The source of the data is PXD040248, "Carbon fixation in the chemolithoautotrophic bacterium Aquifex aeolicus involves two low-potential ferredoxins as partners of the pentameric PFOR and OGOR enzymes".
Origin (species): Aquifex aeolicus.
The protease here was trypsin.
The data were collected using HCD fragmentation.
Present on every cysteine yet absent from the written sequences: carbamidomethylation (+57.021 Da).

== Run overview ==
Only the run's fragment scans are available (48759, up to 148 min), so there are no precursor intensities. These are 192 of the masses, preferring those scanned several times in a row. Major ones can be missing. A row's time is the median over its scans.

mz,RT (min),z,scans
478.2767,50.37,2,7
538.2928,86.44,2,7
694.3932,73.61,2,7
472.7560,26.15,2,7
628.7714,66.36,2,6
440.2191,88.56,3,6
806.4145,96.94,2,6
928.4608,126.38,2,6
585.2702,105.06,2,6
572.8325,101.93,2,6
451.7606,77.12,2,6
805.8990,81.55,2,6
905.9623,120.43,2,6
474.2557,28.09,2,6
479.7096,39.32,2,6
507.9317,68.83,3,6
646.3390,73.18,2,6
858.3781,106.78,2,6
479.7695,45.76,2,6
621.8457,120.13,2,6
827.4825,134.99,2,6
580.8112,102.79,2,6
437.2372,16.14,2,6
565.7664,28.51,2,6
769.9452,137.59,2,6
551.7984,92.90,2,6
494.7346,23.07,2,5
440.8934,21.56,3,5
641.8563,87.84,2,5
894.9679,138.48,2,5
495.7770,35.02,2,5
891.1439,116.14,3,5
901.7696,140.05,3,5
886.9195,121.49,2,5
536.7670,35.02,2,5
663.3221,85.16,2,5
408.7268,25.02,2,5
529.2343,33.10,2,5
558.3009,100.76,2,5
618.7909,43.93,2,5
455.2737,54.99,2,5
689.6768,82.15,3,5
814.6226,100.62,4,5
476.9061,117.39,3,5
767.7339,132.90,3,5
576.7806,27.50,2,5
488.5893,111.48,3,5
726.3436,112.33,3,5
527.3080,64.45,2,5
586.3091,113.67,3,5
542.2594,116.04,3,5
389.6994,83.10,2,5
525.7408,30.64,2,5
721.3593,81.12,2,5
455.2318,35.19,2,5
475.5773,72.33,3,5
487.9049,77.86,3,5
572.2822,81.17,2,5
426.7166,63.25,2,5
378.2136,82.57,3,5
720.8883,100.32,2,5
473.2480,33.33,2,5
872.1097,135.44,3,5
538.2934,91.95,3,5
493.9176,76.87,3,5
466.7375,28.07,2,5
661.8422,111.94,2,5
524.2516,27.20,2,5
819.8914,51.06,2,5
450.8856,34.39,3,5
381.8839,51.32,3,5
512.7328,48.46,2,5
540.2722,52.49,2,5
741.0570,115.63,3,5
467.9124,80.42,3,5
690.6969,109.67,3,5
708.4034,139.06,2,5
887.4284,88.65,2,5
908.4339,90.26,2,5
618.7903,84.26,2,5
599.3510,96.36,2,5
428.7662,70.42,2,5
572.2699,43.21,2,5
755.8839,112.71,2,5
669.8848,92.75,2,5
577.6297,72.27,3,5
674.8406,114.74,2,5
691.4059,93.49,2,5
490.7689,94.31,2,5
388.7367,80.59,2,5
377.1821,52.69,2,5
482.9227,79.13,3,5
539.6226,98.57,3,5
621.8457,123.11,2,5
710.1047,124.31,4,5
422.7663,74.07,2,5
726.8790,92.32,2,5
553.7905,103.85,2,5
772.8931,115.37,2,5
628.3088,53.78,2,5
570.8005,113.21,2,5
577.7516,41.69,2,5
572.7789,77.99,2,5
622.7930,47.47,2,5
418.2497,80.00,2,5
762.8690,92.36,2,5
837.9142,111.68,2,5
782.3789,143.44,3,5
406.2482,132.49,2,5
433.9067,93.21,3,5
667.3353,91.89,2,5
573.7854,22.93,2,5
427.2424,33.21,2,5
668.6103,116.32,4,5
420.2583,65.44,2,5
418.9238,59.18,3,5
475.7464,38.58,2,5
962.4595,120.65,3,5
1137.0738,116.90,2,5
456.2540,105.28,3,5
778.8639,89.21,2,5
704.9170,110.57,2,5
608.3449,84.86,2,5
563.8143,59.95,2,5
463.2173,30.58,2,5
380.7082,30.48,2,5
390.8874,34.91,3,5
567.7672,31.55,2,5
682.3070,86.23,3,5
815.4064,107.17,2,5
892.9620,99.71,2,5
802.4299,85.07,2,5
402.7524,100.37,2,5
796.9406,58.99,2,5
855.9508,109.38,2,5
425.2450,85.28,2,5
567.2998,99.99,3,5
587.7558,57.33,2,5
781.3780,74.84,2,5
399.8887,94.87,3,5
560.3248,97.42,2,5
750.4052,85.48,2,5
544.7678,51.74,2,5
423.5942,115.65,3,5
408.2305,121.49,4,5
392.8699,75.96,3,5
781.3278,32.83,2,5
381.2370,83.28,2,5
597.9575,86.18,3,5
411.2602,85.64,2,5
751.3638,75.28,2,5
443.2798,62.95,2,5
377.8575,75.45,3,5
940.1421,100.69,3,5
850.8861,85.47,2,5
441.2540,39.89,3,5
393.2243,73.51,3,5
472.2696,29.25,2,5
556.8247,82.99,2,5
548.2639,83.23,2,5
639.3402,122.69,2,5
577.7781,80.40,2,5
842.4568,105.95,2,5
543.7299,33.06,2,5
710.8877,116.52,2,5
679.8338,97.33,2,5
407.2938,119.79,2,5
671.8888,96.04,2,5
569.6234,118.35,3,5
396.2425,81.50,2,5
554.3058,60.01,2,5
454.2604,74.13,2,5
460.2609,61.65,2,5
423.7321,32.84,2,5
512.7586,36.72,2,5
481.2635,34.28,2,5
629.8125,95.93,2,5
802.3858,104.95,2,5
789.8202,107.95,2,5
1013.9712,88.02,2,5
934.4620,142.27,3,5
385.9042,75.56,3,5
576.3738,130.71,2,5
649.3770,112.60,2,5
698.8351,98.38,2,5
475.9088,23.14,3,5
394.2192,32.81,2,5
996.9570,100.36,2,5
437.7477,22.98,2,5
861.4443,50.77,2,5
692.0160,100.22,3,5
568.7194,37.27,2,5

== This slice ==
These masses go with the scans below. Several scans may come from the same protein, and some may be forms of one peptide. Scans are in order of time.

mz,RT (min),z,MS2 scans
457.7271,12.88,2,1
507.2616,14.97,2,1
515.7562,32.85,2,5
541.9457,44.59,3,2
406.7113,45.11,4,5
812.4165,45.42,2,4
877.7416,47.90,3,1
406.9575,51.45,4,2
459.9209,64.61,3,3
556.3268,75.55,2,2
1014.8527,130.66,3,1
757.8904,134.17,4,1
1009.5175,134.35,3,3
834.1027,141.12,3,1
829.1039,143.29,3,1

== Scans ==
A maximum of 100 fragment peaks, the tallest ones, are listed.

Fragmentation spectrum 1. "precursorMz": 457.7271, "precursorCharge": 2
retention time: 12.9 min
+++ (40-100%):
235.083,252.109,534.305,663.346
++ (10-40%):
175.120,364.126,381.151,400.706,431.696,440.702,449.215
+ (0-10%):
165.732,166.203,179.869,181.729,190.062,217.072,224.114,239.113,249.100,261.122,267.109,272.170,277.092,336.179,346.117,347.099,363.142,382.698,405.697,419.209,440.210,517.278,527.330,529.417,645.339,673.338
Putative peptide: NHEPYVR (95%)
Interpreted peaks:
175.120,y(1)
224.114,a(2)
235.083,b(2)-17
239.113,int. HE-28
249.100,int. HE-18
252.109,b(2)
261.122,int. PY
267.109,int. HE
363.142,b(3)-18
364.126,b(3)-17
381.151,b(3)
400.706,y(6)^2+
449.215,precursor-17^2+
517.278,y(4)-17
534.305,y(4)
645.339,y(5)-18
663.346,y(5)

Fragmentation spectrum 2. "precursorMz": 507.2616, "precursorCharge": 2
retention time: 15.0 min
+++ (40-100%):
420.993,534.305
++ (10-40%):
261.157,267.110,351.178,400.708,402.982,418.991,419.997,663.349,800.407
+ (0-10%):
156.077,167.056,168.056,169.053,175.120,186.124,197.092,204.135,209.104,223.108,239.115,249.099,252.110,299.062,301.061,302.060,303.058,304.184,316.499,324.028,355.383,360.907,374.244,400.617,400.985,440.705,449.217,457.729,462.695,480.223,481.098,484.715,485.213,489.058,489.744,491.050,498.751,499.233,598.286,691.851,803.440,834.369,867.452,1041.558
Against scan 1, the neutral mass is about 99.07 Da heavier. Shared peaks include scan 1's y(1), y(4), y(5) and y(6)^2+. Moved by the same mass: that scan's b(2) to 351.178 (b(3) here), b(3) to 480.223 (b(4) here).
Putative peptide: VNHEPYVR (99%)
Interpreted peaks:
175.120,y(1)
186.124,a(2)
197.092,b(2)-17
351.178,b(3)
400.708,y(6)^2+
449.217,y(7)-17^2+
457.729,y(7)^2+
480.223,b(4)
498.751,precursor-17^2+
534.305,y(4)
663.349,y(5)
800.407,y(6)

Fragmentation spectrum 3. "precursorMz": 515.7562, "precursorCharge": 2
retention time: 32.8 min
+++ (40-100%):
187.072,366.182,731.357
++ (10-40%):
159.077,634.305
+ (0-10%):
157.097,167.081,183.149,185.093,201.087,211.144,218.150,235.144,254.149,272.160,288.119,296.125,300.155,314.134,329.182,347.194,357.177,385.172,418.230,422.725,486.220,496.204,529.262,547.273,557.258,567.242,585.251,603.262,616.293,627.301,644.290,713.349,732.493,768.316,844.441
Putative peptide: GELPSEAEAK (99%)
Interpreted peaks:
157.097,int. PS-28
159.077,a(2)
167.081,int. PS-18
183.149,int. LP-28
185.093,int. PS
187.072,b(2)
201.087,int. EA
211.144,int. LP
218.150,y(2)
272.160,a(3)
288.119,int. SEA
296.125,int. PSE-18
300.155,b(3)
314.134,int. PSE
329.182,y(3)-18
347.194,y(3)
357.177,y(7)-18^2+
366.182,y(7)^2+
385.172,int. PSEA
418.230,y(4)
422.725,y(8)^2+
529.262,y(5)-18
547.273,y(5)
585.251,int. PSEAEA
616.293,y(6)-18
634.305,y(6)
713.349,y(7)-18
731.357,y(7)
844.441,y(8)

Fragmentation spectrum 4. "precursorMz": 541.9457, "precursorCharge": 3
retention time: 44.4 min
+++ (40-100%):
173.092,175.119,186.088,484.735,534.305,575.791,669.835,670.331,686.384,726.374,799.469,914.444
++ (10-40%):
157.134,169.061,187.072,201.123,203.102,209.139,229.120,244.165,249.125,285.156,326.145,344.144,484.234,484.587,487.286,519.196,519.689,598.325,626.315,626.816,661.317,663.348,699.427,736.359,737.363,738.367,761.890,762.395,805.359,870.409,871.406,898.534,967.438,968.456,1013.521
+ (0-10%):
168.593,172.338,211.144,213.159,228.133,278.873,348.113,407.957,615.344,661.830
Relative to scan 2, this peptide measures about 610.31 Da heavier. The peaks in common include scan 2's y(1), y(4) and y(5).
Putative peptide: TAISTHVNHEPYVR (99%)
Interpreted peaks:
173.092,b(2)
175.119,y(1)
326.145,int. STH
484.587,y(12)^3+
534.305,y(4)
575.791,y(9)^2+
626.315,y(10)^2+
626.816,y(10)^2+ M+1
661.317,y(11)-17^2+
663.348,y(5)
669.835,y(11)^2+
670.331,y(11)^2+ M+1
726.374,y(12)^2+
761.890,y(13)^2+
762.395,y(13)^2+ M+1
914.444,y(7)
1013.521,y(8)

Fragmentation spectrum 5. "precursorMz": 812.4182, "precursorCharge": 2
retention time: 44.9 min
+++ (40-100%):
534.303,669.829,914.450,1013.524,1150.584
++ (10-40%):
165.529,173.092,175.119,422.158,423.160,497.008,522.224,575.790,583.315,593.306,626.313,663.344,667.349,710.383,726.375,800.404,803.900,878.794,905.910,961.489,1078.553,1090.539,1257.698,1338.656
The same neutral mass as scan 4, in a different charge state and at about the same time. The peaks in common include that scan's y(4), y(5), y(7), y(8), y(9)^2+, y(10)^2+, y(11)^2+ and y(12)^2+.
Putative peptide: TAISTHVNHEPYVR (99%)
Interpreted peaks:
173.092,b(2)
175.119,y(1)
534.303,y(4)
575.790,y(9)^2+
593.306,b(6)-18
626.313,y(10)^2+
663.344,y(5)
669.829,y(11)^2+
710.383,b(7)
726.375,y(12)^2+
800.404,y(6)
803.900,precursor-17^2+
914.450,y(7)
961.489,b(9)
1013.524,y(8)
1090.539,b(10)
1150.584,y(9)
1338.656,y(11)

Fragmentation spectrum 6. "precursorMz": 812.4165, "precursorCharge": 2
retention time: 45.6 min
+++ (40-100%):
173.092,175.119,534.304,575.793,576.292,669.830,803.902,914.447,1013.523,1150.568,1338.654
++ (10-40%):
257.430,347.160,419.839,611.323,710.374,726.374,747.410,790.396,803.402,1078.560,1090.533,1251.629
The same neutral mass as scan 4, in a different charge state. The peaks in common include scan 4's b(2), y(1), y(4), y(7), y(8), y(9)^2+, y(11)^2+ and y(12)^2+.
Putative peptide: TAISTHVNHEPYVR (99%)
Interpreted peaks:
173.092,b(2)
175.119,y(1)
534.304,y(4)
575.793,y(9)^2+
576.292,y(9)^2+ M+1
611.323,b(6)
669.830,y(11)^2+
710.374,b(7)
726.374,y(12)^2+
803.402,precursor-18^2+
803.902,precursor-17^2+
914.447,y(7)
1013.523,y(8)
1090.533,b(10)
1150.568,y(9)
1251.629,y(10)
1338.654,y(11)

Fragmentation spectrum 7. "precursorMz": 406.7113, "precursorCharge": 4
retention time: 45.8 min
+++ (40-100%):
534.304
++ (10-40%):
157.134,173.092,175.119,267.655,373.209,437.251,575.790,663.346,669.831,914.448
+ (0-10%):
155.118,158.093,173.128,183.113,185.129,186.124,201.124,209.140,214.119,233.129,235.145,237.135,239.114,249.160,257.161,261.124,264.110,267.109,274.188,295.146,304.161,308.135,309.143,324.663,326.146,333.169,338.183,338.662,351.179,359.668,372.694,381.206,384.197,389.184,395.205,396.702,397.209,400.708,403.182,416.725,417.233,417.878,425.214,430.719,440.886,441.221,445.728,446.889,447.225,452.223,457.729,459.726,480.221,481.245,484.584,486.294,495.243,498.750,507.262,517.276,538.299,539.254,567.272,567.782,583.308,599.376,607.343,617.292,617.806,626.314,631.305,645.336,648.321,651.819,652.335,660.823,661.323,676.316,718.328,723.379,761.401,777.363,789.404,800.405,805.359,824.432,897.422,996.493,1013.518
Same neutral mass as scan 4, at another charge. Recurring here: that scan's y(4), y(5), y(7), y(8), y(9)^2+, y(10)^2+, y(11)^2+ and y(12)^3+.
Putative peptide: TAISTHVNHEPYVR (99%)
Interpreted peaks:
157.134,int. AI-28
158.093,y(1)-17
173.092,b(2)
173.128,int. IS-28
175.119,y(1)
183.113,int. IS-18
185.129,int. AI
186.124,int. VN-28
201.124,int. IS
209.140,int. HV-28
214.119,int. VN
233.129,int. PY-28
237.135,int. HV
239.114,int. TH
257.161,y(2)-17
261.124,int. PY
267.109,int. HE
267.655,y(4)^2+
274.188,y(2)
308.135,int. STH-18
326.146,int. STH
338.183,int. THV
351.179,int. HVN
373.209,b(4)
384.197,y(9)^3+
400.708,y(6)^2+
417.878,y(10)^3+
425.214,int. STHV
437.251,y(3)
446.889,y(11)^3+
447.225,y(11)^3+ M+1
452.223,int. THVN
457.729,y(7)^2+
480.221,int. VNHE
481.245,b(9)^2+
484.584,y(12)^3+
498.750,y(8)-17^2+
507.262,y(8)^2+
517.276,y(4)-17
534.304,y(4)
567.272,y(9)-17^2+
575.790,y(9)^2+
617.806,y(10)-17^2+
626.314,y(10)^2+
645.336,y(5)-18
660.823,y(11)-18^2+
661.323,y(11)-17^2+
663.346,y(5)
669.831,y(11)^2+
800.405,y(6)
824.432,b(8)
897.422,y(7)-17
914.448,y(7)
996.493,y(8)-17
1013.518,y(8)

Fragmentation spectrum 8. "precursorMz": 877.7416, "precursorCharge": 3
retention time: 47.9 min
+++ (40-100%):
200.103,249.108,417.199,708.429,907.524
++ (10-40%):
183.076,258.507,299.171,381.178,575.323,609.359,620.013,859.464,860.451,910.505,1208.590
Putative peptide: none found

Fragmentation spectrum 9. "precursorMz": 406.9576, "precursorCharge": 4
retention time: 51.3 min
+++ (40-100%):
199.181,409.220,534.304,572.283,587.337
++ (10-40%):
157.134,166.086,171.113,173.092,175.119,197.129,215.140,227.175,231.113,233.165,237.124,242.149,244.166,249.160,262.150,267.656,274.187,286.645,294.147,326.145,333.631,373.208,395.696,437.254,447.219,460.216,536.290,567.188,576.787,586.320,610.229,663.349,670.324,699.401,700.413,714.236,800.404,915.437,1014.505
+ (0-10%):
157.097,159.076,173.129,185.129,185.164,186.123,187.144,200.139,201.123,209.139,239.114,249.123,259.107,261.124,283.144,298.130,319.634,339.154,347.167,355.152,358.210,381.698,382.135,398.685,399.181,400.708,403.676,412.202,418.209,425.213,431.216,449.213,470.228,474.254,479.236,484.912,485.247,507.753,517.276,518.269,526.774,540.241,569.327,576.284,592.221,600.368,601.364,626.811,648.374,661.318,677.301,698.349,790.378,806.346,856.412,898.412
Relative to scan 5, this peptide measures about 0.98 Da heavier. The peaks in common include that scan's b(2), y(1), y(4), y(5) and y(6). Moved by the same mass, divided by the ion's charge: scan 5's y(7) to 915.437, y(8) to 1014.505, y(9)^2+ to 576.284, y(10)^2+ to 626.811, y(11)^2+ to 670.324.
Putative peptide: TAISTHVN[Deamidated]HEPYVR (99%)
Interpreted peaks:
173.092,b(2)
175.119,y(1)
267.656,y(4)^2+
274.187,y(2)
326.145,int. STH
373.208,b(4)
381.698,y(13)^4+
382.135,int. N[Deamidated]HE
400.708,y(6)^2+
418.209,y(10)^3+
425.213,int. STHV
437.254,y(3)
447.219,y(11)^3+
449.213,y(7)-18^2+
474.254,b(5)
484.912,y(12)^3+
485.247,y(12)^3+ M+1
507.753,y(8)^2+
517.276,y(4)-17
534.304,y(4)
576.284,y(9)^2+
626.811,y(10)^2+
661.318,y(11)-18^2+
663.349,y(5)
670.324,y(11)^2+
800.404,y(6)
898.412,y(7)-17
915.437,y(7)
1014.505,y(8)

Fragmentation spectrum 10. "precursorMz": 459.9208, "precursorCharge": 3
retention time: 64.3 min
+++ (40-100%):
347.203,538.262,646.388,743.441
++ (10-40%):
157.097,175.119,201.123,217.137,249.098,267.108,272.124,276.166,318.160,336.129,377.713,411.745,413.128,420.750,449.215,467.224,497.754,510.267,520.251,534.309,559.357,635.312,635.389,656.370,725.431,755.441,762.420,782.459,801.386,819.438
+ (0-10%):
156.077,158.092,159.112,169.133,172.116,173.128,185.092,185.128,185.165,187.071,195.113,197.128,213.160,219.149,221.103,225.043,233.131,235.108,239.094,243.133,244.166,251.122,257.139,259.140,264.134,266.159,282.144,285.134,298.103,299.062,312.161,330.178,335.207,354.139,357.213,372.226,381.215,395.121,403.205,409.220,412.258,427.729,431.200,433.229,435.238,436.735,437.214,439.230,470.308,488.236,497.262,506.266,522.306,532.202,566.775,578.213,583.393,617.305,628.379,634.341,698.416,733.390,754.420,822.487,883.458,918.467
Putative peptide: EHSIAPPSVIATR (99%)
Interpreted peaks:
157.097,int. PS-28
158.092,y(1)-17
173.128,int. SI-28
175.119,y(1)
185.092,int. PS
185.128,int. IA
185.165,int. VI-28
195.113,int. PP
201.123,int. SI
213.160,int. VI
249.098,b(2)-18
259.140,y(2)-17
264.134,int. PPS-18
267.108,b(2)
276.166,y(2)
282.144,int. PPS
318.160,b(6)^2+
330.178,y(3)-17
336.129,b(3)-18
347.203,y(3)
354.139,b(3)
372.226,y(7)^2+
381.215,int. PPSV
409.220,int. HSIA
411.745,y(8)-18^2+
420.750,y(8)^2+
439.230,a(4)
449.215,b(4)-18
467.224,b(4)
510.267,a(5)
520.251,b(5)-18
538.262,b(5)
559.357,y(5)
617.305,b(6)-18
628.379,y(6)-18
635.312,b(6)
646.388,y(6)
725.431,y(7)-18
743.441,y(7)
801.386,b(8)-18
822.487,y(8)-18
918.467,b(9)

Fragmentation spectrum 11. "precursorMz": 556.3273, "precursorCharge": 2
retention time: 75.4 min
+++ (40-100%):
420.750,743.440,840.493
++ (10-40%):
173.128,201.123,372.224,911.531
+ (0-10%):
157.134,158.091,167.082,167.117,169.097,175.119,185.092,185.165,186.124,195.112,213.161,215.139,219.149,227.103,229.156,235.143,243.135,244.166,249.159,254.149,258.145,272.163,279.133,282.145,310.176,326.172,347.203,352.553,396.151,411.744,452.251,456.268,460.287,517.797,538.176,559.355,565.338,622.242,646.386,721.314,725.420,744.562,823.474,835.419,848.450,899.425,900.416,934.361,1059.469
Against scan 10, the neutral mass is about 266.10 Da lighter. The peaks in common include scan 10's y(1), y(3), y(5), y(6), y(7), y(7)^2+ and y(8)^2+. Shifted by that mass: that scan's b(4) to 201.123 (b(2) here), b(5) to 272.163 (b(3) here).
Putative peptide: SIAPPSVIATR (99%)
Interpreted peaks:
158.091,y(1)-17
167.082,int. PS-18
167.117,int. PP-28
169.097,int. AP
173.128,a(2)
175.119,y(1)
185.092,int. PS
185.165,int. VI-28
195.112,int. PP
201.123,b(2)
213.161,int. VI
244.166,a(3)
254.149,b(3)-18
272.163,b(3)
282.145,int. PPS
347.203,y(3)
372.224,y(7)^2+
411.744,y(8)-18^2+
420.750,y(8)^2+
456.268,y(9)^2+
460.287,y(4)
559.355,y(5)
646.386,y(6)
743.440,y(7)
823.474,y(8)-17
840.493,y(8)
911.531,y(9)

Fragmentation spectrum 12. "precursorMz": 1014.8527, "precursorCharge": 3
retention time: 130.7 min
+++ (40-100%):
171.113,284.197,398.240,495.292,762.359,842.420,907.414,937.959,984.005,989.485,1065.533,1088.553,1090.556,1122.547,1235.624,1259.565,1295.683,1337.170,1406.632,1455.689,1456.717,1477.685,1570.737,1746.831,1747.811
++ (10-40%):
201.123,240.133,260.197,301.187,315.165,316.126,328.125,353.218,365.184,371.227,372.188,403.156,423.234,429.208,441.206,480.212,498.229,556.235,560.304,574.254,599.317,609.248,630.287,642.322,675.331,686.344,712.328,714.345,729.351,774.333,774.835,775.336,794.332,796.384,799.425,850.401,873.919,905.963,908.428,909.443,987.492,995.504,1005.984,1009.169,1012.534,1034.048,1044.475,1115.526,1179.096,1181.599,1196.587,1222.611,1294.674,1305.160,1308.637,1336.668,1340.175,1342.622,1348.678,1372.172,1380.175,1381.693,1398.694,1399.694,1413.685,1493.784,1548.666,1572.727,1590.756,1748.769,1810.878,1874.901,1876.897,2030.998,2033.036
Putative peptide: AVISGGNSLNVGVGAGVLAFGSAHGGALEDAM[Oxidation]K (99%)
Interpreted peaks:
171.113,b(2)
201.123,int. IS
284.197,b(3)
301.187,y(3)-64
315.165,int. NSL
316.126,int. SGGN
353.218,b(4)-18
365.184,y(3)
371.227,b(4)
372.188,int. GNSL
429.208,int. NSLN
480.212,y(4)
599.317,b(7)
609.248,y(5)
630.287,y(13)^2+
686.344,b(8)
799.425,b(9)
850.401,y(8)
873.919,y(18)^2+
907.414,y(9)
909.443,y(19)^2+
937.959,y(20)^2+
987.492,y(21)^2+
995.504,b(11)-17
1009.169,precursor-17^3+
1012.534,b(11)
1044.475,y(10)
1065.533,y(23)^2+
1088.553,b(25)-17^2+
1090.556,y(24)-64^2+
1115.526,y(11)
1122.547,y(24)^2+
1179.096,y(25)^2+
1222.611,y(26)^2+
1259.565,y(13)
1336.668,y(29)^2+
1337.170,y(29)^2+ M+1
1380.175,y(30)^2+
1406.632,y(14)
1477.685,y(15)
1572.727,y(16)-18
1590.756,y(16)
1746.831,y(18)
1874.901,y(20)
2030.998,y(22)

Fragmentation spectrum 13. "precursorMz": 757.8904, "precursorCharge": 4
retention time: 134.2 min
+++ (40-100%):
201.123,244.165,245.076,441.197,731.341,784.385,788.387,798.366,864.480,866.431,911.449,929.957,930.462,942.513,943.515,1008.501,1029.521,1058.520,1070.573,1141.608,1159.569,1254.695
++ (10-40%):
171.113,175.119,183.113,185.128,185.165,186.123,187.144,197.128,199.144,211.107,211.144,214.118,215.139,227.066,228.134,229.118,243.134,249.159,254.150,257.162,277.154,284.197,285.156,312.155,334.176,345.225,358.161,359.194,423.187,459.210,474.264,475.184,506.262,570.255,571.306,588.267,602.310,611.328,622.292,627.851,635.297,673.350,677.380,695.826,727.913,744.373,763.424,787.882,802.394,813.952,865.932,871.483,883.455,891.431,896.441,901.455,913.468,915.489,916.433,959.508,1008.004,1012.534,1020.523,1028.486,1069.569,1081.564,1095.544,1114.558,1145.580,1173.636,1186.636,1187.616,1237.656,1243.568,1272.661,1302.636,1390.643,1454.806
Putative peptide: AVISGGNSLNVGVGAGVLAFGSAHGGALEDAMK at M+2 (90%)
Interpreted peaks:
171.113,b(2)
284.197,b(3)
622.292,y(13)^2+
695.826,y(14)^2+
731.341,y(15)^2+
787.882,y(16)^2+
788.387,y(16)^2+ M+1
865.932,y(18)^2+
866.431,y(18)^2+ M+1
891.431,y(9)
896.441,b(10)-17
901.455,y(19)^2+
913.468,b(10)
929.957,y(20)^2+
930.462,y(20)^2+ M+1
1008.004,y(22)^2+
1008.501,y(22)^2+ M+1
1012.534,b(11)
1028.486,y(10)
1069.569,b(12)
1070.573,b(12) M+1
1114.558,y(24)^2+
1243.568,y(13)
1390.643,y(14)

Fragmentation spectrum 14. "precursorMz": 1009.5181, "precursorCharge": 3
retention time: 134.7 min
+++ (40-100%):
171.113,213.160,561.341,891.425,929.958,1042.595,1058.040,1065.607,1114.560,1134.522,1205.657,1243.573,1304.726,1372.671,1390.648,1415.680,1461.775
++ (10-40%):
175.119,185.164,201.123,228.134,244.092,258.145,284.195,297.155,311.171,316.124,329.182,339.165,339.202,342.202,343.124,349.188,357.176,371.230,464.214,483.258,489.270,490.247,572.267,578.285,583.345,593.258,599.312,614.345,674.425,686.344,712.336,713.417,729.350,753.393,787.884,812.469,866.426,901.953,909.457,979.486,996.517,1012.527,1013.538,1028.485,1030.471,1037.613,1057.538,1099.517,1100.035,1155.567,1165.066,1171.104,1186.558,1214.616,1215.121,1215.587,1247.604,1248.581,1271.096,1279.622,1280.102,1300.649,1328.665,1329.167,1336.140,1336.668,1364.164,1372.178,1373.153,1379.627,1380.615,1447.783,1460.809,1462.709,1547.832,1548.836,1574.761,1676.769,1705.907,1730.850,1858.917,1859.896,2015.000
Against scan 12, the neutral mass is about 16.00 Da lighter. Recurring here: that scan's b(2), b(3), b(4), b(7), b(8) and b(11). Shifted by that mass: scan 12's y(3) to 349.188, y(4) to 464.214, y(5) to 593.258, y(9) to 891.425, y(10) to 1028.485.
Putative peptide: AVISGGNSLNVGVGAGVLAFGSAHGGALEDAMK (99%)
Interpreted peaks:
171.113,b(2)
228.134,int. VGA
258.145,int. ISG
284.195,b(3)
316.124,int. SGGN
349.188,y(3)
371.230,b(4)
464.214,y(4)
593.258,y(5)
599.312,b(7)
686.344,b(8)
787.884,y(16)^2+
891.425,y(9)
929.958,y(20)^2+
979.486,y(21)^2+
1012.527,b(11)
1013.538,b(11) M+1
1028.485,y(10)
1057.538,y(23)^2+
1058.040,y(23)^2+ M+1
1099.517,y(11)
1114.560,y(24)^2+
1171.104,y(25)^2+
1186.558,y(12)
1214.616,y(26)^2+
1215.121,y(26)^2+ M+1
1243.573,y(13)
1328.665,y(29)^2+
1329.167,y(29)^2+ M+1
1336.668,b(16)-17
1372.178,y(30)^2+
1372.671,y(30)^2+ M+1
1390.648,y(14)
1547.832,b(18)-18
1548.836,b(18)-17
1574.761,y(16)
1730.850,y(18)
1858.917,y(20)
2015.000,y(22)

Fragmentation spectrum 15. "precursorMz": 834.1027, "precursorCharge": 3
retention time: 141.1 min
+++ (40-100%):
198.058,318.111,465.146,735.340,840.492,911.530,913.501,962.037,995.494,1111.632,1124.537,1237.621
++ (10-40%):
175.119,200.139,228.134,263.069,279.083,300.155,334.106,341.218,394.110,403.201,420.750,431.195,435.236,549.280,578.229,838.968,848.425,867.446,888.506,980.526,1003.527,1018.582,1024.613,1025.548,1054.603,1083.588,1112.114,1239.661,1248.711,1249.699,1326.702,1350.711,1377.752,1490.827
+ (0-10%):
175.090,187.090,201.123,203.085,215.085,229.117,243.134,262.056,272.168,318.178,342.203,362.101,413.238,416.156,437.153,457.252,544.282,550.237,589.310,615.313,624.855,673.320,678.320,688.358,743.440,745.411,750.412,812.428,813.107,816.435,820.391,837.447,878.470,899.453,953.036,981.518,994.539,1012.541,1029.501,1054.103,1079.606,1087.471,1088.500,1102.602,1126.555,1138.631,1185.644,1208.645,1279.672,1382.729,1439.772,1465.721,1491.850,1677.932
Relative to scan 10, the neutral mass is about 1122.55 Da heavier. The peaks in common include scan 10's y(1), y(7) and y(8)^2+.
Putative peptide: MM[Oxidation]DAIFVSVIEHSIAPPSVIATR (90%) / M[Oxidation]MDAIFVSVIEHSIAPPSVIATR (10%)
The site of the modification is ambiguous.
Interpreted peaks for the first candidate:
175.119,y(1)
215.085,b(2)-64
279.083,b(2)
300.155,int. DAI
334.106,int. M[Oxidation]DA
342.203,int. VIE
394.110,b(3)
420.750,y(8)^2+
437.153,a(4)
465.146,b(4)
550.237,a(5)
578.229,b(5)
624.855,y(12)^2+
743.440,y(7)
838.968,y(16)^2+
840.492,y(8)
888.506,y(17)^2+
911.530,y(9)
953.036,y(18)-18^2+
962.037,y(18)^2+
1018.582,y(19)^2+
1024.613,y(10)
1054.103,y(20)^2+
1054.603,y(20)^2+ M+1
1102.602,y(21)-18^2+
1248.711,y(12)
1377.752,y(13)
1490.827,y(14)
Probably co-isolated: GFIAAEVISYEDLIK [z=2] - b(3) 318.178, y(7) 867.446, y(8) 980.526, y(10) 1208.645, y(11) 1279.672, y(12) 1350.711

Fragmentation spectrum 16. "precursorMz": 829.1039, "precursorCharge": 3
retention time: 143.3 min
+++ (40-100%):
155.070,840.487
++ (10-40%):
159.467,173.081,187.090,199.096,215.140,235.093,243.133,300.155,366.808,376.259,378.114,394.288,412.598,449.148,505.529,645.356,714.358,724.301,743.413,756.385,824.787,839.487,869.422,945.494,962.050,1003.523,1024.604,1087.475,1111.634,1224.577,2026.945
Putative peptide: MMDAIFVSVIEHSIAPPSVIATR at M+1 (90%)
Interpreted peaks:
235.093,a(2)
300.155,int. DAI
378.114,b(3)
449.148,b(4)
840.487,y(8)
1024.604,y(10)
1111.634,y(11)

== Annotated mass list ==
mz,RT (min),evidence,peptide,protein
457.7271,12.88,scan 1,NHEPYVR,gltA
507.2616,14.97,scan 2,VNHEPYVR,gltA
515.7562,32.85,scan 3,GELPSEAEAK,gltA
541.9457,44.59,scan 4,TAISTHVNHEPYVR,gltA
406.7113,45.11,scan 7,TAISTHVNHEPYVR,gltA
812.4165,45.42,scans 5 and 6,TAISTHVNHEPYVR,gltA
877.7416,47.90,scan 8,no label,-
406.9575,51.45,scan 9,TAISTHVN[Deamidated]HEPYVR,gltA
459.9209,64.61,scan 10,EHSIAPPSVIATR,gltA
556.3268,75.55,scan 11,SIAPPSVIATR,gltA
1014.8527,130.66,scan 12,AVISGGNSLNVGVGAGVLAFGSAHGGALEDAM[Oxidation]K,gltA
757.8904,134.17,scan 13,AVISGGNSLNVGVGAGVLAFGSAHGGALEDAMK at M+2,gltA
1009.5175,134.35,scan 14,AVISGGNSLNVGVGAGVLAFGSAHGGALEDAMK,gltA
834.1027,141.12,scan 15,MM[Oxidation]DAIFVSVIEHSIAPPSVIATR (site uncertain),gltA
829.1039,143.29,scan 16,MMDAIFVSVIEHSIAPPSVIATR at M+1,gltA

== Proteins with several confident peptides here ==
- Scans 1, 2, 3, 4, 5, 6, 7, 9, 10, 11, 12, 13, 14, 15 and 16: 8 peptides of citrate synthase (unknown stereospecificity) (gltA, O66541). These scans cover residues 8-21 and 44-109 of its 259 residues.